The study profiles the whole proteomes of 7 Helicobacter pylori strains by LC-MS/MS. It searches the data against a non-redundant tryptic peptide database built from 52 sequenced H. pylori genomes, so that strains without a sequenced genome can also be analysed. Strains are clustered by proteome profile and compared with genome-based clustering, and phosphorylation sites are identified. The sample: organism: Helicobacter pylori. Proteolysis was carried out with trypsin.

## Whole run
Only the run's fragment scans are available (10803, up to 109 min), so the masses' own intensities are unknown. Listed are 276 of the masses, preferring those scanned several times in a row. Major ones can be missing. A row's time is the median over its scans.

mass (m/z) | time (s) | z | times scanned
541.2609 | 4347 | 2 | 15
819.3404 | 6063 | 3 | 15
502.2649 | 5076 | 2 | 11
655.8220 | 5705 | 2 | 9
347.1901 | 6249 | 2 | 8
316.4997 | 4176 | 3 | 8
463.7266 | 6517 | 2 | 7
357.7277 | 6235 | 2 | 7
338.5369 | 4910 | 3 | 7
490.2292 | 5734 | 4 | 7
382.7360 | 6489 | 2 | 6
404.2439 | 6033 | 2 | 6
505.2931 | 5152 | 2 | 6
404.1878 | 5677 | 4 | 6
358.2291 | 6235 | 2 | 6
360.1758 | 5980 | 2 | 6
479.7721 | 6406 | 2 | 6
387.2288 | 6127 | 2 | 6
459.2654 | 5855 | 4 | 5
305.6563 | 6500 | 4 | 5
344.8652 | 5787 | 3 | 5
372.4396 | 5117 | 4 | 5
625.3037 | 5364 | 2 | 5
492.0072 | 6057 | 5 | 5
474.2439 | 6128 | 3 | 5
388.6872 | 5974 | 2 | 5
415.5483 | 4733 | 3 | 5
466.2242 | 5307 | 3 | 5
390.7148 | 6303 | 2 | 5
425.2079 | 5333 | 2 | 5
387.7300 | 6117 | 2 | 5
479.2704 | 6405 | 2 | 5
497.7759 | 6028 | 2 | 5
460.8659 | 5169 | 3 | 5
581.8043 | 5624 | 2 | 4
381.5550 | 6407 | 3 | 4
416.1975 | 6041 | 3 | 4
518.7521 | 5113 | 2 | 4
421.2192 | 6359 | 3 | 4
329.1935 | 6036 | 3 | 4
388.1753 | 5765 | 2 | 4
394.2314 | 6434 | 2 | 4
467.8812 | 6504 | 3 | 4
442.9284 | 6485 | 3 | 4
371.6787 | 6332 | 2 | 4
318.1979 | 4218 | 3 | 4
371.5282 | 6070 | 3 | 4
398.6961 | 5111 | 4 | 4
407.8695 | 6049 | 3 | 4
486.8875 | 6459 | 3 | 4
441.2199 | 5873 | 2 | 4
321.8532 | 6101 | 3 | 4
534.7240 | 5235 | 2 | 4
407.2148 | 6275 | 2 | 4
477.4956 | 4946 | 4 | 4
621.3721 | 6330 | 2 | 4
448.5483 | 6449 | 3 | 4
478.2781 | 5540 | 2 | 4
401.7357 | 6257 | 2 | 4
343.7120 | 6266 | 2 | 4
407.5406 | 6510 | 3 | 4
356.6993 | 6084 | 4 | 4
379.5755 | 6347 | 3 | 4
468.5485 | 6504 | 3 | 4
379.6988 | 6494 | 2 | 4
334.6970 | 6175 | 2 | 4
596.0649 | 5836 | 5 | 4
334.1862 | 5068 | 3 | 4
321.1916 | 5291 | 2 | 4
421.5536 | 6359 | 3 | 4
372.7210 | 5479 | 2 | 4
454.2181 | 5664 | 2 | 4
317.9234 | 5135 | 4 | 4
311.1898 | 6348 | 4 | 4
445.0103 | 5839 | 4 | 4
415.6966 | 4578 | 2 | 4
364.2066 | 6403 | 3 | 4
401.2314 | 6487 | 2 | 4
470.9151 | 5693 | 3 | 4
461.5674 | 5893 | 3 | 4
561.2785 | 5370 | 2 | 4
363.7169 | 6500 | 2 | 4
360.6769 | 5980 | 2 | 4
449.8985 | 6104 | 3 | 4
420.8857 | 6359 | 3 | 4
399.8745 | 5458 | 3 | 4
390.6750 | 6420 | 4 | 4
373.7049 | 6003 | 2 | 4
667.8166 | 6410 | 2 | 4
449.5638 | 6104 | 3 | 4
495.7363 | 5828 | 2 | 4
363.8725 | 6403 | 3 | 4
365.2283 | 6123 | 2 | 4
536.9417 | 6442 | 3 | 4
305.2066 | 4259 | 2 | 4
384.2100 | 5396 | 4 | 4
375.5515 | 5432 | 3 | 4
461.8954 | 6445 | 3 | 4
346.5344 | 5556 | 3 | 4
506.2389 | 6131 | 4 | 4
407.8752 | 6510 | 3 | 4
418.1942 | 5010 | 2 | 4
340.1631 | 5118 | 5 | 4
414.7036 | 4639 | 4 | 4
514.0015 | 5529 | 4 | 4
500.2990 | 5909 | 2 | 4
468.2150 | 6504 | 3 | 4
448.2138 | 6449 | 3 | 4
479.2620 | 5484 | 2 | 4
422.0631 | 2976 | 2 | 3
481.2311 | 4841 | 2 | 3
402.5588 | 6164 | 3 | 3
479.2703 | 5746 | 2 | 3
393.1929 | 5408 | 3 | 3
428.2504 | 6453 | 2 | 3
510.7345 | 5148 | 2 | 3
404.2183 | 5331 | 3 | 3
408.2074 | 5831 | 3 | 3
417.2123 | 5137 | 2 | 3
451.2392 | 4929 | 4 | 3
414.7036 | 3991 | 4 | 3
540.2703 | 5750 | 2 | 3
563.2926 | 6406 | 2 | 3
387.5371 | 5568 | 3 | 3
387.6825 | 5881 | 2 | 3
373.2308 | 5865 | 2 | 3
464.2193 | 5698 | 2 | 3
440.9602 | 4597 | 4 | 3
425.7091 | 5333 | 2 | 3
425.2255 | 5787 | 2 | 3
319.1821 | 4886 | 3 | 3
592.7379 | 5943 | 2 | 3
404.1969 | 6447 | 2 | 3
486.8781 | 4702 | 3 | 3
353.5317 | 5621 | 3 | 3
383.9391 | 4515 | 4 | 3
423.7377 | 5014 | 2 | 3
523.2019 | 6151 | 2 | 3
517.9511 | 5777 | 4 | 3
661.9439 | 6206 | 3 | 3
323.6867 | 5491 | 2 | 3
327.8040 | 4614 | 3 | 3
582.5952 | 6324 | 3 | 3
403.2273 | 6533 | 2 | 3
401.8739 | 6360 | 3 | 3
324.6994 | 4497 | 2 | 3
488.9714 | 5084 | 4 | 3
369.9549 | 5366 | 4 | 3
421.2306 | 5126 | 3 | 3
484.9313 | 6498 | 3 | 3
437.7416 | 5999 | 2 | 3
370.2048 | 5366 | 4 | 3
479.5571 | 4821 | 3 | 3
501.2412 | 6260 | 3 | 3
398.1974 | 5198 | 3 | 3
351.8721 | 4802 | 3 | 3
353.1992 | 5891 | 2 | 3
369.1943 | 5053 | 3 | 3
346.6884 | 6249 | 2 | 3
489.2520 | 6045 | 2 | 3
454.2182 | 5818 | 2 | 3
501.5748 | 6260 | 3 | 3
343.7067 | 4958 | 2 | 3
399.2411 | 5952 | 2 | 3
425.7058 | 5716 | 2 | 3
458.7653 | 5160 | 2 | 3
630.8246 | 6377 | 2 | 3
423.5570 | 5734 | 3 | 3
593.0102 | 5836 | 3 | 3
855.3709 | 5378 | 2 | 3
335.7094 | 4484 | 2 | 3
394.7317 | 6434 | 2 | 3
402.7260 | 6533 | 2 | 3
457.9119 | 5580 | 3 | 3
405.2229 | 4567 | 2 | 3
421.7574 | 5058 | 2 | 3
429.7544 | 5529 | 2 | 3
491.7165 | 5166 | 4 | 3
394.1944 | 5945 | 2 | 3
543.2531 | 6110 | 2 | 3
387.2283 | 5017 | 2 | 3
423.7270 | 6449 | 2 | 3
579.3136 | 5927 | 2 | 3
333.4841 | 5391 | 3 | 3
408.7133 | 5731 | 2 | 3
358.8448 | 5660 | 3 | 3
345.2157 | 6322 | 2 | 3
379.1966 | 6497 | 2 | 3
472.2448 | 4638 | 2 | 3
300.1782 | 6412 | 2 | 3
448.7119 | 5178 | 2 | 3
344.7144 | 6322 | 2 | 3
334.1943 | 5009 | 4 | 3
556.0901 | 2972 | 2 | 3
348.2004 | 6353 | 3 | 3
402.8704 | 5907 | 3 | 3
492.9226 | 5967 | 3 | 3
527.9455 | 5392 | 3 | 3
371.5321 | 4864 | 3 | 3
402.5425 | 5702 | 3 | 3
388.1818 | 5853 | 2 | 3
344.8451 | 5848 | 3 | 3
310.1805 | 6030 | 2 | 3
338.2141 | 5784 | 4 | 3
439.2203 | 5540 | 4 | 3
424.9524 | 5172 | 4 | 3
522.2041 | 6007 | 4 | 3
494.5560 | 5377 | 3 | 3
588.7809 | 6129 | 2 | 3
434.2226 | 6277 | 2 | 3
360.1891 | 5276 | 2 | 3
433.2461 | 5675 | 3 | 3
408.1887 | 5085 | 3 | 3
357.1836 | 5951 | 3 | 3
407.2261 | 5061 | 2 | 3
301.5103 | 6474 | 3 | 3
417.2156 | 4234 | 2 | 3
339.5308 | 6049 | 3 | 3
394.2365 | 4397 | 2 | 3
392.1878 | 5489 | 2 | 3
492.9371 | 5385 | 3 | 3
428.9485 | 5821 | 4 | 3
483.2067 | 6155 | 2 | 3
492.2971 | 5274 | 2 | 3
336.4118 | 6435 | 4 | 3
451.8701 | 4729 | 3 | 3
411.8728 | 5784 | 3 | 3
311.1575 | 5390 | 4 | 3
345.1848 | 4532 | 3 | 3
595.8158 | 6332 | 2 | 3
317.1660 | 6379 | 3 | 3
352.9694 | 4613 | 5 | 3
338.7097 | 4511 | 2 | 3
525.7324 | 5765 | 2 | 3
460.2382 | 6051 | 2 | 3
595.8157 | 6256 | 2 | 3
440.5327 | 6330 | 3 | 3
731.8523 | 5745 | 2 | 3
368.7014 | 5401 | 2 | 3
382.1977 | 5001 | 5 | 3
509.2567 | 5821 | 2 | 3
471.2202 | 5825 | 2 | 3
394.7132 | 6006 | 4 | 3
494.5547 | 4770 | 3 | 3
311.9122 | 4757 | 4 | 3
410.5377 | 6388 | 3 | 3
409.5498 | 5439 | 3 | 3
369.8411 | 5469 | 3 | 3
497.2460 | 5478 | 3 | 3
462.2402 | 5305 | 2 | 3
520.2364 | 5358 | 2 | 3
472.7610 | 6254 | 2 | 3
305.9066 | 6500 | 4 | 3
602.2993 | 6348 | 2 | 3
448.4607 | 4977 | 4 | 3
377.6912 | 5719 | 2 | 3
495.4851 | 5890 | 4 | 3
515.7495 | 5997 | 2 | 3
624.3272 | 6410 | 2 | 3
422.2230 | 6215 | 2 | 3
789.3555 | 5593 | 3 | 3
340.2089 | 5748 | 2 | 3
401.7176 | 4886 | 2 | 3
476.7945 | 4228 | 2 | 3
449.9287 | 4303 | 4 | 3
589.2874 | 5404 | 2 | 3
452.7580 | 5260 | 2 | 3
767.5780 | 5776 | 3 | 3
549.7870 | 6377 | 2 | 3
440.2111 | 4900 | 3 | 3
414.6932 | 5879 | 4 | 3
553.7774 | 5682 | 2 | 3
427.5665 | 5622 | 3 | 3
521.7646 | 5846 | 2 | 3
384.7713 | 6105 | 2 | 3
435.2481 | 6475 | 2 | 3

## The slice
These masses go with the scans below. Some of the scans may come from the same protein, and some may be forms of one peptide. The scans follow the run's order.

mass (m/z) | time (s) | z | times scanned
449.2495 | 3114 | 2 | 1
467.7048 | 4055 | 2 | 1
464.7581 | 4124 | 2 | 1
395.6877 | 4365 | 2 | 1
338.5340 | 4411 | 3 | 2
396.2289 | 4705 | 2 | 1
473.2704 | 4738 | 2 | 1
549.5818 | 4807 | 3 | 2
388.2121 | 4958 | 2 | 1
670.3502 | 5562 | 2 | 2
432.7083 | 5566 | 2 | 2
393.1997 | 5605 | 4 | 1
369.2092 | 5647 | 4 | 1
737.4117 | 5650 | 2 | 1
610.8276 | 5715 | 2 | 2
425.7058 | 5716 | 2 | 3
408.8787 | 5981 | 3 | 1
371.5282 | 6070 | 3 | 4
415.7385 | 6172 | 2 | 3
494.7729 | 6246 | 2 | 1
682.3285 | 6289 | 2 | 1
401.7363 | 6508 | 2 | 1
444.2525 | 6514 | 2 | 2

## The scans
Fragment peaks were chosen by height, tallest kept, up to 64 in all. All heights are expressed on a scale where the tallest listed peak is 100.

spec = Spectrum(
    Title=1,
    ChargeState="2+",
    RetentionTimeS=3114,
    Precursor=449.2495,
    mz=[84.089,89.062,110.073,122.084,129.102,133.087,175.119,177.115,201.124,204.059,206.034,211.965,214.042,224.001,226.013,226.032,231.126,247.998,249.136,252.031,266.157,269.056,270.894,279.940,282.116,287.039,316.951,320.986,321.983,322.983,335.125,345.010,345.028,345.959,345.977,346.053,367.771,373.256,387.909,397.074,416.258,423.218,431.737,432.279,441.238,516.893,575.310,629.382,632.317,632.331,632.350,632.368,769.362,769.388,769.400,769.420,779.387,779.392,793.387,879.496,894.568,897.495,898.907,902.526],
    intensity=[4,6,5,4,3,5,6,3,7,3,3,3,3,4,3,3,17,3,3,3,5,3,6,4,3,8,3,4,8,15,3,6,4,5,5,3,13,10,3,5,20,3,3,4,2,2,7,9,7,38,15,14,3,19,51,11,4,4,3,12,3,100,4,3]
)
Candidates: {"KHGSDVVR": "98%"}
Source protein: a variant or close relative of Isoleucine--tRNA ligase (ileS, P56456)
Fragment ions: 110.073 -> H immonium; 175.119 -> y1; 249.136 -> b2-NH3; 266.157 -> b2; 282.116 -> internal HGS; 373.256 -> y3; 575.310 -> y5; 632.331 -> y6; 769.400 -> y7

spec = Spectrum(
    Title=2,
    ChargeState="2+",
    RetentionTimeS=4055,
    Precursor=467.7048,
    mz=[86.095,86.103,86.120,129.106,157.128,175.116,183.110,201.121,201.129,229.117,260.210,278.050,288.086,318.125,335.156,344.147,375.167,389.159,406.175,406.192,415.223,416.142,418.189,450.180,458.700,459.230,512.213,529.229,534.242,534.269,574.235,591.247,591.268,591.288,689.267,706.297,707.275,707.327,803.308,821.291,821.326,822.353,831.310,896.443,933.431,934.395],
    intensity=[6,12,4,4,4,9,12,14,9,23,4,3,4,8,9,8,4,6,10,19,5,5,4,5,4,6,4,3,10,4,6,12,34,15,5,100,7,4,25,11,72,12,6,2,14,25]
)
Candidates: {"LDDGQAC(cam)R": "99%"}
Source protein: Putative beta-lactamase HcpE (hcpE, O25021)
Fragment ions: 86.095 -> L/I immonium; 175.116 -> y1; 201.121 -> a2; 229.117 -> b2; 288.086 -> internal DDG; 318.125 -> y2-NH3; 344.147 -> b3; 389.159 -> y3-NH3; 406.192 -> y3; 416.142 -> internal DDGQ; 458.700 -> p-H2O++; 529.229 -> b5; 534.242 -> y4; 574.235 -> y5-NH3; 591.268 -> y5; 689.267 -> y6-NH3; 706.297 -> y6; 803.308 -> y7-H2O; 821.326 -> y7

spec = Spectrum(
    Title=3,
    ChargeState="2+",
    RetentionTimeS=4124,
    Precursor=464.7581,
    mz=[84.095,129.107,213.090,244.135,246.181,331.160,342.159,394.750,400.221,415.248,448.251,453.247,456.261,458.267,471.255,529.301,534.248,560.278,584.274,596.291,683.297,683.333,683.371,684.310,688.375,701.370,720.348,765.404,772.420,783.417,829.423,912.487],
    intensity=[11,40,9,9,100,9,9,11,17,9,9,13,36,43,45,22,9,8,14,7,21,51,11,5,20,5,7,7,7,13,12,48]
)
Candidates: {"VGDKAPDVK": "95%"}
Source protein: Thiol peroxidase (tpx, Q9ZKE7)
Fragment ions: 246.181 -> y2; 400.221 -> b4; 453.247 -> b5-H2O; 458.267 -> y4; 471.255 -> b5; 529.301 -> y5; 683.333 -> b7; 772.420 -> y7

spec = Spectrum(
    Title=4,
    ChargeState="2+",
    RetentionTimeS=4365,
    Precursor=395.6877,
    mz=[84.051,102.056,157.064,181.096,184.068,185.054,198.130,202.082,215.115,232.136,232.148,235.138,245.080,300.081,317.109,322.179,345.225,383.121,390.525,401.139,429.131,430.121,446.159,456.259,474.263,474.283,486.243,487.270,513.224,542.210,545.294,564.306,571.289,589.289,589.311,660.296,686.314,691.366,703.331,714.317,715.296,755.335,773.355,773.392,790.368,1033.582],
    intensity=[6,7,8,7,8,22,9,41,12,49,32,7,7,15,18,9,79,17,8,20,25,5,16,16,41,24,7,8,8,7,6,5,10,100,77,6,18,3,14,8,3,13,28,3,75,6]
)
Candidates: {"SNDELGR": "95%"}
Source protein: Chemotaxis protein (CV728_07105, A0A518YGP1)
Fragment ions: 102.056 -> E immonium; 185.054 -> b2-NH3; 202.082 -> b2; 215.115 -> y2-NH3; 300.081 -> b3-NH3; 317.109 -> b3; 345.225 -> y3; 429.131 -> b4-NH3; 446.159 -> b4; 456.259 -> y4-H2O; 474.263 -> y4; 542.210 -> b5-NH3; 571.289 -> y5-H2O; 589.289 -> y5; 686.314 -> y6-NH3; 703.331 -> y6; 790.368 -> p

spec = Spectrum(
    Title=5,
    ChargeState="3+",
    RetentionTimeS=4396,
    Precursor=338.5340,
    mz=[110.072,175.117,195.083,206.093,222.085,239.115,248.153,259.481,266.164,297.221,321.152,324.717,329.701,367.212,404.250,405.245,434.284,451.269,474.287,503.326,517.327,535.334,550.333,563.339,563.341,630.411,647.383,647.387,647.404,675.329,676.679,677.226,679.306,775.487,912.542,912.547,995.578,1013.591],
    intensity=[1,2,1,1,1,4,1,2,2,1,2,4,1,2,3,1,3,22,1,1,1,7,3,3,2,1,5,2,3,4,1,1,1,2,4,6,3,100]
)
Candidates: {"THKPVIYR": "99%"}
Source protein: Isoleucine--tRNA ligase (ileS, P56456)
Fragment ions: 110.072 -> H immonium; 175.117 -> y1; 239.115 -> b2; 321.152 -> y2-NH3; 329.701 -> b6-H2O++; 367.212 -> b3; 451.269 -> y3; 535.334 -> a5; 550.333 -> y4; 563.339 -> b5; 647.387 -> y5; 775.487 -> y6; 912.542 -> y7; 1013.591 -> p

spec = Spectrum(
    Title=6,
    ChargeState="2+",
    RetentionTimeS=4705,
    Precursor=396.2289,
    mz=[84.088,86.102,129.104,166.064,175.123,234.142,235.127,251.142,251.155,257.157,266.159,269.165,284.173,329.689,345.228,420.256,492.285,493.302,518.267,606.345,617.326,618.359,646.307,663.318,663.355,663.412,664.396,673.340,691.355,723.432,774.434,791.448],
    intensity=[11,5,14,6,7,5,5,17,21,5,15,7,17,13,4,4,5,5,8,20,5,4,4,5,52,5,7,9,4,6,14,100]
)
Candidates: {"KGNFAVR": "99%"}
Source protein: a variant or close relative of Chemotaxis protein (CV728_07105, A0A518YGP1)
Fragment ions: 257.157 -> y2-NH3; 345.228 -> y3; 492.285 -> y4; 518.267 -> b5; 606.345 -> y5; 663.355 -> y6; 791.448 -> p

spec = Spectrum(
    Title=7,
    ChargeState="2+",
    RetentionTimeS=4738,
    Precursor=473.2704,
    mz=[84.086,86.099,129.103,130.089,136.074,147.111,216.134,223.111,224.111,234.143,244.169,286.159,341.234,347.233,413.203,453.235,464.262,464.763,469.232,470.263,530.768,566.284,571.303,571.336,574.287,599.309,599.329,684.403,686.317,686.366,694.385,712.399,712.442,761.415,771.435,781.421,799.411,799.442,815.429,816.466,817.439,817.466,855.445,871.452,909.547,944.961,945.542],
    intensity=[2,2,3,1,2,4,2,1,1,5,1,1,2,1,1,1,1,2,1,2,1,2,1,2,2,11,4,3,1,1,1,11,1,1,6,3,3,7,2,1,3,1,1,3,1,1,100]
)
Candidates: {"LAREELSK": "99%"}
Source protein: Preprotein translocase subunit SecE (secE, A0A024C2R9)
Fragment ions: 86.099 -> L/I immonium; 129.103 -> y1-H2O; 147.111 -> y1; 216.134 -> y2-H2O; 234.143 -> y2; 341.234 -> b3; 347.233 -> y3; 464.262 -> p-H2O++; 464.763 -> p-NH3++; 470.263 -> b4; 599.309 -> b5; 684.403 -> a6; 694.385 -> b6-H2O; 712.399 -> b6; 761.415 -> y6; 771.435 -> a7; 781.421 -> b7-H2O; 799.442 -> b7; 815.429 -> y7-NH3; 945.542 -> p

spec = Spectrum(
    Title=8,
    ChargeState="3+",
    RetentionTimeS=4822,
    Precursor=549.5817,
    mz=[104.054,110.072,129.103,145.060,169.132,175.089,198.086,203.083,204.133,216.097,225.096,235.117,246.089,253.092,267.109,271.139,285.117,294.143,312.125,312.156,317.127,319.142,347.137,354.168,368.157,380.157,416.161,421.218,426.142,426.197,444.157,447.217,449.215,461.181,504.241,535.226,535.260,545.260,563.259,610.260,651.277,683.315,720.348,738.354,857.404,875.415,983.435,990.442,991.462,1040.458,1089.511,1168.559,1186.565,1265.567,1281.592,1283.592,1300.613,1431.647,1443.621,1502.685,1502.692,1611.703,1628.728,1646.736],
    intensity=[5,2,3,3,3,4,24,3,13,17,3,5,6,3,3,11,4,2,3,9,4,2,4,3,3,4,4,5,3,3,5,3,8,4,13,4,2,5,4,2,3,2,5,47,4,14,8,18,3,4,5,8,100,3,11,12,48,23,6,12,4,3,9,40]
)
Candidates: {"GSAMNPVDHPHGGGEGK": "99%"}
Source protein: Large ribosomal subunit protein uL2 (rplB, P56030)
Fragment ions: 104.054 -> M immonium; 110.072 -> H immonium; 129.103 -> y1-H2O; 145.060 -> b2; 198.086 -> b3-H2O; 204.133 -> y2; 216.097 -> b3; 246.089 -> internal MN; 253.092 -> internal DH; 312.156 -> internal PVD; 317.127 -> internal AMN; 319.142 -> a4; 347.137 -> b4; 426.197 -> internal NPVD; 444.157 -> b5-NH3; 447.217 -> y5; 449.215 -> internal PVDH; 461.181 -> b5; 504.241 -> y6; 535.226 -> internal PHGGGE; 545.260 -> y11++; 563.259 -> b11-H2O++; 720.348 -> y8-H2O; 738.354 -> y8; 857.404 -> y9-H2O; 875.415 -> y9; 990.442 -> y10; 1089.511 -> y11; 1168.559 -> y12-H2O; 1186.565 -> y12; 1283.592 -> y13-NH3; 1300.613 -> y13; 1431.647 -> y14; 1443.621 -> b15; 1502.685 -> y15; 1646.736 -> p

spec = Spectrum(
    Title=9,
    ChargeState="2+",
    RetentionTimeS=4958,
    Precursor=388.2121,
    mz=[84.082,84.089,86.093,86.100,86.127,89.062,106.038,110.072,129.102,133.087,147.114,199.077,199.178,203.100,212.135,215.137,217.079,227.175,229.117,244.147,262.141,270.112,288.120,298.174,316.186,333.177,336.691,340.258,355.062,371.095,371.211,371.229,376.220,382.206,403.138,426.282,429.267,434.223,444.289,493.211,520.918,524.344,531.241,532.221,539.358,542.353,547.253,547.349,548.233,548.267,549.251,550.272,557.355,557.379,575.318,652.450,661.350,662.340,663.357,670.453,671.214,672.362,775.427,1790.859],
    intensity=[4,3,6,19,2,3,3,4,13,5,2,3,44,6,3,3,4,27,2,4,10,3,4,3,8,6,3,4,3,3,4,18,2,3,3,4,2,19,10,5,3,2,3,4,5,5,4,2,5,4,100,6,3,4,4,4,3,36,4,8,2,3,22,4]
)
Candidates: {"LIDTADK": "99%"}
Source protein: DNA gyrase subunit A (gyrA, A0A6S6PD79)
Fragment ions: 84.082 -> K-NH3 immonium; 129.102 -> y1-H2O; 147.114 -> y1; 199.178 -> a2; 227.175 -> b2; 229.117 -> internal ID; 262.141 -> y2; 288.120 -> internal DTA; 333.177 -> y3; 434.223 -> y4; 531.241 -> y5-H2O; 532.221 -> y5-NH3; 549.251 -> y5; 662.340 -> y6

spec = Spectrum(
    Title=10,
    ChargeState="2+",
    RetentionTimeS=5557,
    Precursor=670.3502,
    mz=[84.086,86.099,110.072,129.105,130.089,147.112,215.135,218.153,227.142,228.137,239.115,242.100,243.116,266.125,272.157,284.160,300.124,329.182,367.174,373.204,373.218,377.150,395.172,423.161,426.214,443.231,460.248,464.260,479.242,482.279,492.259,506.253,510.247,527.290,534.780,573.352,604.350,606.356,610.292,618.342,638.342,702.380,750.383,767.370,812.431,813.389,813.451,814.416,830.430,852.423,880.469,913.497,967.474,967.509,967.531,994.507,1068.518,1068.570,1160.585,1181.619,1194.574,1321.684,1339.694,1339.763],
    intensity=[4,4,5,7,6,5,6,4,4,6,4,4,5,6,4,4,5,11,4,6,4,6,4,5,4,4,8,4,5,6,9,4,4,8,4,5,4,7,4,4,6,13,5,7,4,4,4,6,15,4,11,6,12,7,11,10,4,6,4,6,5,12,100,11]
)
Candidates: {"SALTHQEINQAK": "99%"}
Source protein: Non-peptidase homolog YmxG (ymxG, O25371)
Fragment ions: 86.099 -> L/I immonium; 110.072 -> H immonium; 130.089 -> y1-NH3; 147.112 -> y1; 218.153 -> y2; 272.157 -> b3; 329.182 -> y3-NH3; 367.174 -> internal THQ; 373.204 -> b4; 395.172 -> internal HQE; 443.231 -> y4-NH3; 460.248 -> y4; 492.259 -> b5-H2O; 534.780 -> y9++; 702.380 -> y6; 767.370 -> b7; 812.431 -> y7-H2O; 830.430 -> y7; 880.469 -> b8; 967.509 -> y8; 994.507 -> b9; 1181.619 -> y10; 1339.694 -> p

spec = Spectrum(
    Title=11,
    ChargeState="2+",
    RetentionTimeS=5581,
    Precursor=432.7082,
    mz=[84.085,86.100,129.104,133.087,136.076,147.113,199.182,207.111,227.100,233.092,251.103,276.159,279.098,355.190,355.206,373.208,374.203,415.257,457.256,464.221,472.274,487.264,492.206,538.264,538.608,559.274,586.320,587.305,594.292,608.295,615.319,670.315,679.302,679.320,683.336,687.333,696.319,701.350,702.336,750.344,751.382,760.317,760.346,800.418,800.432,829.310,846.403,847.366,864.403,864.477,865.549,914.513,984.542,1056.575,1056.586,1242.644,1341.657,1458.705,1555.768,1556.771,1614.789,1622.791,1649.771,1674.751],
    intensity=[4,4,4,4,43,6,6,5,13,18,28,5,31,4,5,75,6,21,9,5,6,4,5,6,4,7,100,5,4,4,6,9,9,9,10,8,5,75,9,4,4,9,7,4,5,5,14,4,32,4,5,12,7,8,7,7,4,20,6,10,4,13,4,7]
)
Candidates: {"YDGGVPEK": "99%"}
Source protein: Methyl-accepting chemotaxis protein TlpB (tlpB, A0A7K1NYX8)
Fragment ions: 129.104 -> y1-H2O; 136.076 -> Y immonium; 147.113 -> y1; 251.103 -> a2; 276.159 -> y2; 279.098 -> b2; 373.208 -> y3; 472.274 -> y4; 492.206 -> b5; 586.320 -> y6; 683.336 -> y7-H2O; 701.350 -> y7

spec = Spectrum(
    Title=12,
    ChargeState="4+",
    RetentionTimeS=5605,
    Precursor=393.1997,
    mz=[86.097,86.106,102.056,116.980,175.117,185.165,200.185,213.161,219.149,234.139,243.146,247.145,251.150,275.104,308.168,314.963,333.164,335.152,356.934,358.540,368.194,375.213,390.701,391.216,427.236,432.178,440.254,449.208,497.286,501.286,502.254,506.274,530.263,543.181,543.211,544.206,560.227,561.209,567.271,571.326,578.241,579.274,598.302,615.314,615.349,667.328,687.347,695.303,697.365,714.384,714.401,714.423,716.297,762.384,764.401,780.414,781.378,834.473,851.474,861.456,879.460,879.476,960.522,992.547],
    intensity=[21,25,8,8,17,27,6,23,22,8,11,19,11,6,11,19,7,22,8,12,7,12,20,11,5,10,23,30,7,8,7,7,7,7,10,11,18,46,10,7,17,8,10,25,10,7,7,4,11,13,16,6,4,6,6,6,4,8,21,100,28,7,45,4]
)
Candidates: {"(cam)-LHTKNEVLENC(cam)R": "35%", "LHTK(cam)NEVLENC(cam)R": "15%", "LH(cam)TKNEVLENC(cam)R": "15%", "LHTKNE(cam)VLENC(cam)R": "5%"}
Source protein: Aliphatic amidase (amiE, O25067), if the peptide is right
Fragment ions (top candidate): 86.097 -> L/I immonium; 102.056 -> E immonium; 175.117 -> y1; 308.168 -> b2; 335.152 -> y2; 390.701 -> b6++; 391.216 -> b3-H2O; 560.227 -> y4-H2O; 561.209 -> y4-NH3; 578.241 -> y4; 762.384 -> b6-H2O; 780.414 -> b6; 851.474 -> a7; 861.456 -> b7-H2O; 879.476 -> b7; 992.547 -> b8

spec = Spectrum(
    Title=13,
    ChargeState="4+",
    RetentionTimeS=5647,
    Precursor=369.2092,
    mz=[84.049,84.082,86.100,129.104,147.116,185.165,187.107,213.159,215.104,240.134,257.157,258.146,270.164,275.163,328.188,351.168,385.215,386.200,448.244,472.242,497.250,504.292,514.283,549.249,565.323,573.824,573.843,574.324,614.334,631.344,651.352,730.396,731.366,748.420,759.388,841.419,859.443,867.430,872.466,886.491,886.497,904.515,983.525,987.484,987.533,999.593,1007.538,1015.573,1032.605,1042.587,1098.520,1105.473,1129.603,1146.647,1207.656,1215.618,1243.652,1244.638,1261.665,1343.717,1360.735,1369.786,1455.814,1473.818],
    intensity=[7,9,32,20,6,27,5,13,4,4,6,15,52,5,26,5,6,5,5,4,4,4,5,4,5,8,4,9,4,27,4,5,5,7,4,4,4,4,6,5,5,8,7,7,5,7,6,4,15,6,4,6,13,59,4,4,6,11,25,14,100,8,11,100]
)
Candidates: {"LVDNKRPFTQQK": "99%"}
Source protein: Cag pathogenicity island protein (HP0527, Q75XH1)
Fragment ions: 84.082 -> K-NH3 immonium; 129.104 -> y1-H2O; 147.116 -> y1; 185.165 -> a2; 213.159 -> b2; 215.104 -> internal VD; 258.146 -> y2-NH3; 275.163 -> b7+++; 328.188 -> b3; 386.200 -> y3-NH3; 565.323 -> y9-NH3++; 573.824 -> y9++; 574.324 -> y9++ M+1; 631.344 -> y10++; 651.352 -> y5; 730.396 -> y6-H2O; 731.366 -> y6-NH3; 886.491 -> y7-H2O; 904.515 -> y7; 1015.573 -> y8-NH3; 1032.605 -> y8; 1129.603 -> y9-NH3; 1146.647 -> y9; 1243.652 -> y10-H2O; 1244.638 -> y10-NH3; 1261.665 -> y10; 1343.717 -> y11-NH3; 1360.735 -> y11; 1473.818 -> p

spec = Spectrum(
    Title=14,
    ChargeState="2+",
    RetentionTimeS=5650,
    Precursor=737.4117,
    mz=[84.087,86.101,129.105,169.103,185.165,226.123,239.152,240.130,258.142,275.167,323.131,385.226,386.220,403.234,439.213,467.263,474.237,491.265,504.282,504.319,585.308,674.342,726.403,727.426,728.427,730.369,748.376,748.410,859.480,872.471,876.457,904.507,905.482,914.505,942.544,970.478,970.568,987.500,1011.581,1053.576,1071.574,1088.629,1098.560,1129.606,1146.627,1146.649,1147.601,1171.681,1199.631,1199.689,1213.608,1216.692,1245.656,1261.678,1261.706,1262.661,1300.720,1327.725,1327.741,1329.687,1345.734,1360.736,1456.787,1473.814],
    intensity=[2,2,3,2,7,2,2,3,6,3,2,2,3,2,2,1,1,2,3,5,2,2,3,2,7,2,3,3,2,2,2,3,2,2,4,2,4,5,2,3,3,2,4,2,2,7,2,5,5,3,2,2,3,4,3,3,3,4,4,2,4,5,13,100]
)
Same neutral mass as scan 13, in a different charge state and at about the same time. The peaks in common include scan 13's y7, y9, y10 and y11.
Candidates: {"LVDNKRPFTQQK": "99%"}
Source protein: Cag pathogenicity island protein (HP0527, Q75XH1)
Fragment ions: 129.105 -> y1-H2O; 185.165 -> a2; 258.142 -> y2-NH3; 275.167 -> y2; 403.234 -> y3; 504.282 -> y4; 728.427 -> p-H2O++; 748.410 -> y6; 904.507 -> y7; 970.568 -> b8; 1053.576 -> b9-H2O; 1071.574 -> b9; 1129.606 -> y9-NH3; 1146.627 -> y9; 1199.631 -> b10; 1261.678 -> y10; 1327.725 -> b11; 1360.736 -> y11

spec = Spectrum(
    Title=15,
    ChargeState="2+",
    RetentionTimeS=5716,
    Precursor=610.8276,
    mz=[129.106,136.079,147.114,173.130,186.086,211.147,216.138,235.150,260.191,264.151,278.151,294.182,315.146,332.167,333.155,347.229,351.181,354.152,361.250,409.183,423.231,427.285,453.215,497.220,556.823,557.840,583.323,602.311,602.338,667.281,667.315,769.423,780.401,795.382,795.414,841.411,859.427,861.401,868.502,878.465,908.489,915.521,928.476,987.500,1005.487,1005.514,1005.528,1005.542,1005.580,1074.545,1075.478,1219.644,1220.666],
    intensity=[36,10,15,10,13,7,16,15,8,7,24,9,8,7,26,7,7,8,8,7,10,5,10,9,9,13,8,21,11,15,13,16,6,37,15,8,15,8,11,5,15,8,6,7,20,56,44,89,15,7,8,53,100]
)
Candidates: {"SKPLKEDFEK": "98%"}
Source protein: histidine kinase (EGM89_03830, A0AB74KT17)
Fragment ions: 147.114 -> y1; 216.138 -> b2; 423.231 -> y3; 602.311 -> p-NH3++; 667.281 -> y5; 795.382 -> y6; 908.489 -> y7; 928.476 -> b8-NH3; 987.500 -> y8-H2O; 1005.528 -> y8; 1074.545 -> b9; 1220.666 -> p

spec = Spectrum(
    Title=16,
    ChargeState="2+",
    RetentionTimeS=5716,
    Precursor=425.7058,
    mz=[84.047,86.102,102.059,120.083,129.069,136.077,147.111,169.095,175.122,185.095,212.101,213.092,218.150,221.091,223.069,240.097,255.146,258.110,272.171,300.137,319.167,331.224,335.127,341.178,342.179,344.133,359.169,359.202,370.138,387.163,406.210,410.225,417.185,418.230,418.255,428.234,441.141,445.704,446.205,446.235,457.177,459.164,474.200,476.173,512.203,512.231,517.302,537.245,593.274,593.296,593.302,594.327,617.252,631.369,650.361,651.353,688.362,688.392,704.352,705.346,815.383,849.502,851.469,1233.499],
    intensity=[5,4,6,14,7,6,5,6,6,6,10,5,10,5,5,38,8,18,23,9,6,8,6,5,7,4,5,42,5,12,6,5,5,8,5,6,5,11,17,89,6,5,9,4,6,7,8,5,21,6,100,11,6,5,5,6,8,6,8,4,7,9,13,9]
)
Candidates: {"EQFSSPR": "95%"}
Source protein: DNA gyrase subunit A (gyrA, A0A6S6PD79)
Fragment ions: 240.097 -> b2-H2O; 255.146 -> y2-NH3; 258.110 -> b2; 272.171 -> y2; 342.179 -> y3-NH3; 359.202 -> y3; 387.163 -> b3-H2O; 446.235 -> y4; 474.200 -> b4-H2O; 593.302 -> y5

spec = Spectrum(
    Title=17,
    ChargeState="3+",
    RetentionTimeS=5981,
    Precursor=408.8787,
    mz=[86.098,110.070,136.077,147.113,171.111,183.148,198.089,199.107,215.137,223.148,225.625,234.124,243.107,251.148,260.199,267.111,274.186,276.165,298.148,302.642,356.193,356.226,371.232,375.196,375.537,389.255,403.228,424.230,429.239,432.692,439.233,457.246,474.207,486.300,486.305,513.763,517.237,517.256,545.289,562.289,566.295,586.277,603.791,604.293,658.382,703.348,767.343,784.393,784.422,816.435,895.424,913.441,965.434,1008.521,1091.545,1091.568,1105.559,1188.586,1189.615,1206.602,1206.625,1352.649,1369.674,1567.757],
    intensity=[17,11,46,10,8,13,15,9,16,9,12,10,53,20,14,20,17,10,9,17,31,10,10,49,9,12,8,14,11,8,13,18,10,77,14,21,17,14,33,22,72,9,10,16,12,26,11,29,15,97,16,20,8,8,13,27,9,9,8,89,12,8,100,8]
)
Candidates: {"TPLESNGHEIK": "99%"}
Source protein: site-specific DNA-methyltransferase (adenine-specific) (HGK51_07335, A0ABD7CEN4)
Fragment ions: 86.098 -> L/I immonium; 110.070 -> H immonium; 147.113 -> y1; 171.111 -> a2; 199.107 -> b2; 260.199 -> y2; 371.232 -> y3-H2O; 375.196 -> y10+++; 474.207 -> b9-H2O++; 513.763 -> y9++; 562.289 -> y10++; 566.295 -> y5-NH3; 784.393 -> y7; 895.424 -> y8-H2O; 913.441 -> y8; 965.434 -> b9; 1008.521 -> y9-H2O; 1105.559 -> y10-H2O

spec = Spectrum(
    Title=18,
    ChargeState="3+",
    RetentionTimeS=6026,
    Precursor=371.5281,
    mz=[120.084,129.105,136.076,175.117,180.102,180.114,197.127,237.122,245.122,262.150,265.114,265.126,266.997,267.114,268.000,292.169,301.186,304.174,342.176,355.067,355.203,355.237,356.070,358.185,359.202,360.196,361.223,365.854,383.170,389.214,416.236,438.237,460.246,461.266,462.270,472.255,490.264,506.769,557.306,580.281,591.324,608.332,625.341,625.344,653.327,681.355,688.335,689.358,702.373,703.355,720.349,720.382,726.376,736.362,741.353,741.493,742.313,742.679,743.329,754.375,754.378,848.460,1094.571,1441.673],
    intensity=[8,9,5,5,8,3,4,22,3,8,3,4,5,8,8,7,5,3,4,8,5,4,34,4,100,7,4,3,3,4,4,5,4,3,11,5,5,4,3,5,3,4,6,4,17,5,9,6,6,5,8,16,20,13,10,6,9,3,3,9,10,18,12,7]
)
Candidates: {"TYKPYTPSR": "99%"}
Source protein: Large ribosomal subunit protein uL2 (rplB, P56030)
Fragment ions: 136.076 -> Y immonium; 175.117 -> y1; 237.122 -> a2; 245.122 -> y2-NH3; 262.150 -> y2; 265.114 -> b2; 342.176 -> y3-NH3; 359.202 -> y3; 365.854 -> p-NH3+++; 389.214 -> internal YKP; 460.246 -> y4; 462.270 -> a4; 472.255 -> b4-H2O; 490.264 -> b4; 653.327 -> b5; 726.376 -> a6; 736.362 -> b6-H2O; 754.378 -> b6; 848.460 -> y7

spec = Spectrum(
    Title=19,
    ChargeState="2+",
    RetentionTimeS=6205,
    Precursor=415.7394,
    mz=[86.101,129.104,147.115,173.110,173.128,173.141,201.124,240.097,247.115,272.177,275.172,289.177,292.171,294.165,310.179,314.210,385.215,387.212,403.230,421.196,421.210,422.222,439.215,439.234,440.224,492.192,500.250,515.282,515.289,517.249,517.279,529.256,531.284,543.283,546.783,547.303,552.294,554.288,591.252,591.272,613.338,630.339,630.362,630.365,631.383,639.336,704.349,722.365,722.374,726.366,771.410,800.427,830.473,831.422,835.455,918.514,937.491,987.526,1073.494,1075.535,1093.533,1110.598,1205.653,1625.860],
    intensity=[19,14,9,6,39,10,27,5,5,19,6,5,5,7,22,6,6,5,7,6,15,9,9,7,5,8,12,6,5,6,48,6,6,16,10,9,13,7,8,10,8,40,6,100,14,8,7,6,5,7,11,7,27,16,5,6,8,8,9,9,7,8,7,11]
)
Candidates: {"SLLNQQK": "95%"}
Source protein: Cag pathogenicity island protein (HP0527, Q75XH1)
Fragment ions: 129.104 -> y1-H2O; 147.115 -> y1; 173.128 -> a2; 201.124 -> b2; 275.172 -> y2; 314.210 -> b3; 403.230 -> y3; 500.250 -> y4-NH3; 517.279 -> y4; 613.338 -> y5-NH3; 630.362 -> y5

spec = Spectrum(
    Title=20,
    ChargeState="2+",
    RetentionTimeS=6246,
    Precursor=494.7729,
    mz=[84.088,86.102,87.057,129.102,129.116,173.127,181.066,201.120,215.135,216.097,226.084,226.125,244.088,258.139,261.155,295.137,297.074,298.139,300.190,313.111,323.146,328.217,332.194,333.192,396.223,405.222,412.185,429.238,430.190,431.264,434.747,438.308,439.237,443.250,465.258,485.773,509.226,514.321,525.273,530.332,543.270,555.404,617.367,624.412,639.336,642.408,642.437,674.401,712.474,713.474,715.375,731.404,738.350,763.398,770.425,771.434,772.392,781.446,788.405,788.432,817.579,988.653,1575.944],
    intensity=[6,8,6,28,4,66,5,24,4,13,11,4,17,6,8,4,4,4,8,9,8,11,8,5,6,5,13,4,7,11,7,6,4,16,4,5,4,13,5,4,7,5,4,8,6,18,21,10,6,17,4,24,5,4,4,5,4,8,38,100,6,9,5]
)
Candidates: {"SLGGGSVVANK": "99%"}
Source protein: TonB-dependent receptor (BIZ48_06480, A0A1Q9JC68)
Fragment ions: 87.057 -> N immonium; 129.102 -> y1-H2O; 173.127 -> a2; 201.120 -> b2; 261.155 -> y2; 332.194 -> y3; 431.264 -> y4; 485.773 -> p-H2O++; 530.332 -> y5; 617.367 -> y6; 639.336 -> b8-H2O; 731.404 -> y8; 770.425 -> y9-H2O; 788.432 -> y9

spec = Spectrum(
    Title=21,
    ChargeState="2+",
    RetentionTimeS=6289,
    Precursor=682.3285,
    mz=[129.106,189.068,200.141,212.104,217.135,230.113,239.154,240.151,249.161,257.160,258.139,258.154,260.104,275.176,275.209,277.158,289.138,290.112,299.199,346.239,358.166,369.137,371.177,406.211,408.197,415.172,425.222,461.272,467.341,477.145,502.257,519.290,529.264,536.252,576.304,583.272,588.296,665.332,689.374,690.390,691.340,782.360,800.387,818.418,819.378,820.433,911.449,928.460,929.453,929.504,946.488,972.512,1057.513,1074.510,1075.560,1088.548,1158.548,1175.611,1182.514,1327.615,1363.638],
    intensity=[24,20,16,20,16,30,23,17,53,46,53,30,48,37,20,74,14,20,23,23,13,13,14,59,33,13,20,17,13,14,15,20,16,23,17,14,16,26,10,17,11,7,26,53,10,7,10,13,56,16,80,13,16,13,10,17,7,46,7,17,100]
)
Candidates: {"GMTQQELDDAKK": "99%"}
Source protein: Non-peptidase homolog YmxG (ymxG, O25371)
Fragment ions: 189.068 -> b2; 275.209 -> y2; 290.112 -> b3; 346.239 -> y3; 461.272 -> y4; 529.264 -> y9-NH3++; 576.304 -> y5; 588.296 -> y10++; 689.374 -> y6; 818.418 -> y7; 928.460 -> y8-H2O; 929.453 -> y8-NH3; 946.488 -> y8; 1057.513 -> y9-NH3; 1158.548 -> y10-NH3; 1175.611 -> y10; 1363.638 -> p

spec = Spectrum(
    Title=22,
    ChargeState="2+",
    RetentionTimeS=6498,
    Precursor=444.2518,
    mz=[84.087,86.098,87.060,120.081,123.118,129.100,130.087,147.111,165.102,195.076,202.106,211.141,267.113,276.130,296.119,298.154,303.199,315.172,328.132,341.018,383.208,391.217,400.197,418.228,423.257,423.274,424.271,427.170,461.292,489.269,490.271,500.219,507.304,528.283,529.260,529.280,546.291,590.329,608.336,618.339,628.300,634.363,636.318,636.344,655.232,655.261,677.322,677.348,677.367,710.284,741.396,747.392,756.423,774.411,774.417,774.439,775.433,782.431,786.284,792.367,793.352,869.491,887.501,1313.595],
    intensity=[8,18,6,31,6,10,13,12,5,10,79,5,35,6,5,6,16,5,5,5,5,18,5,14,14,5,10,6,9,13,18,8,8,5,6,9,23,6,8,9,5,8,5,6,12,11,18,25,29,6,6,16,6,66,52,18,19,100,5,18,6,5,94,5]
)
Candidates: {"IPSEWKK": "75%"}
Source protein: Uncharacterized protein (A0A0D3RKV4), if the peptide is right
Fragment ions: 86.098 -> L/I immonium; 130.087 -> y1-NH3; 147.111 -> y1; 211.141 -> b2; 461.292 -> y3; 590.329 -> y4; 677.367 -> y5; 741.396 -> b6; 774.417 -> y6; 887.501 -> p

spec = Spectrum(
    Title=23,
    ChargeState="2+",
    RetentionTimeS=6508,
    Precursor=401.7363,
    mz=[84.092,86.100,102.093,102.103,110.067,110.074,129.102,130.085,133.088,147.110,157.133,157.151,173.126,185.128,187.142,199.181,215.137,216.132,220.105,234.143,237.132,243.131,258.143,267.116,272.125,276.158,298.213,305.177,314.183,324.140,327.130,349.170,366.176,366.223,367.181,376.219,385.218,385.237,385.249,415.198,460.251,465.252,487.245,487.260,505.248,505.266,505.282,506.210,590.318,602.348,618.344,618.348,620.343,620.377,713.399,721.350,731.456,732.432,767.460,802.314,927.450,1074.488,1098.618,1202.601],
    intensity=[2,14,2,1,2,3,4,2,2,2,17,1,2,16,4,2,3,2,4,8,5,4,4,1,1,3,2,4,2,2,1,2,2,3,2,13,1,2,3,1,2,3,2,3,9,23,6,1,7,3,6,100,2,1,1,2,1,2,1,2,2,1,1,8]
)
Candidates: {"ALIEAASK": "99%"}
Source protein: Polyphosphate kinase (ppk, A0A377RMJ1)
Fragment ions: 129.102 -> y1-H2O; 130.085 -> y1-NH3; 147.110 -> y1; 157.133 -> a2; 185.128 -> b2; 216.132 -> y2-H2O; 234.143 -> y2; 272.125 -> internal EAA; 298.213 -> b3; 305.177 -> y3; 366.223 -> y7++; 376.219 -> y4; 487.245 -> y5-H2O; 505.266 -> y5; 618.344 -> y6

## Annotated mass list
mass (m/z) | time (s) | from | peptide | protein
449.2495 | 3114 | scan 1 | KHGSDVVR | a variant or close relative of ileS
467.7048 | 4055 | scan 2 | LDDGQAC(cam)R | hcpE
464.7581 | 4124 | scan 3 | VGDKAPDVK | tpx
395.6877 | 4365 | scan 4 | SNDELGR | Chemotaxis protein (A0A518YGP1)
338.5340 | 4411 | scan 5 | THKPVIYR | ileS
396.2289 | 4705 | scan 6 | KGNFAVR | a variant or close relative of Chemotaxis protein (A0A518YGP1)
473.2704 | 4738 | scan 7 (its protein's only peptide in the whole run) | LAREELSK | secE (rests on one peptide)
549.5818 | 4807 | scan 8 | GSAMNPVDHPHGGGEGK | rplB
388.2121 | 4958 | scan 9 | LIDTADK | gyrA
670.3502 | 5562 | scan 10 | SALTHQEINQAK | ymxG
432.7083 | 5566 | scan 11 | YDGGVPEK | tlpB
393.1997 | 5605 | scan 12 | (cam)-LHTKNEVLENC(cam)R (only a guess) | amiE, if the peptide is right
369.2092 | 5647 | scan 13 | LVDNKRPFTQQK | Cag pathogenicity island protein (Q75XH1)
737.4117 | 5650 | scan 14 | LVDNKRPFTQQK | Cag pathogenicity island protein (Q75XH1)
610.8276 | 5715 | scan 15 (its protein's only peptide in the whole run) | SKPLKEDFEK | histidine kinase (A0AB74KT17) (rests on one peptide)
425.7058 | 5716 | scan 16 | EQFSSPR | gyrA
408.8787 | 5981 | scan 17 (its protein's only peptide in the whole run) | TPLESNGHEIK | site-specific DNA-methyltransferase (adenine-specific) (A0ABD7CEN4) (rests on one peptide)
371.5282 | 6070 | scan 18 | TYKPYTPSR | rplB
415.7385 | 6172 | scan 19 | SLLNQQK | Cag pathogenicity island protein (Q75XH1)
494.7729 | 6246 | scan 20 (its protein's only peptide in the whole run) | SLGGGSVVANK | TonB-dependent receptor (A0A1Q9JC68) (rests on one peptide)
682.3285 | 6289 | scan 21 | GMTQQELDDAKK | ymxG
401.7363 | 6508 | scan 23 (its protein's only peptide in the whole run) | ALIEAASK | ppk (rests on one peptide)
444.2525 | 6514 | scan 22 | IPSEWKK (uncertain) | Uncharacterized protein (A0A0D3RKV4), if the peptide is right

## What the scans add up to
- Scans 1 and 5: 2 peptides of Isoleucine--tRNA ligase (ileS, P56456) or of its close relatives.
- Scans 4 and 6: 2 peptides of Chemotaxis protein (CV728_07105, A0A518YGP1) or of its close relatives.
- Scans 8 and 18: 2 peptides of Large ribosomal subunit protein uL2 (rplB, P56030). These scans cover residues 5-13 and 223-239 of its 276 residues.
- Scans 9 and 16: 2 peptides of DNA gyrase subunit A (gyrA, A0A6S6PD79). These scans cover residues 479-485 and 795-801 of its 827 residues.
- Scans 10 and 21: 2 peptides of Non-peptidase homolog YmxG (ymxG, O25371). These scans cover residues 19-30 and 348-359 of its 432 residues.
- Scans 13, 14 and 19: 2 peptides of Cag pathogenicity island protein (HP0527, Q75XH1). These scans cover residues 95-106 and 501-507 of its 2002 residues.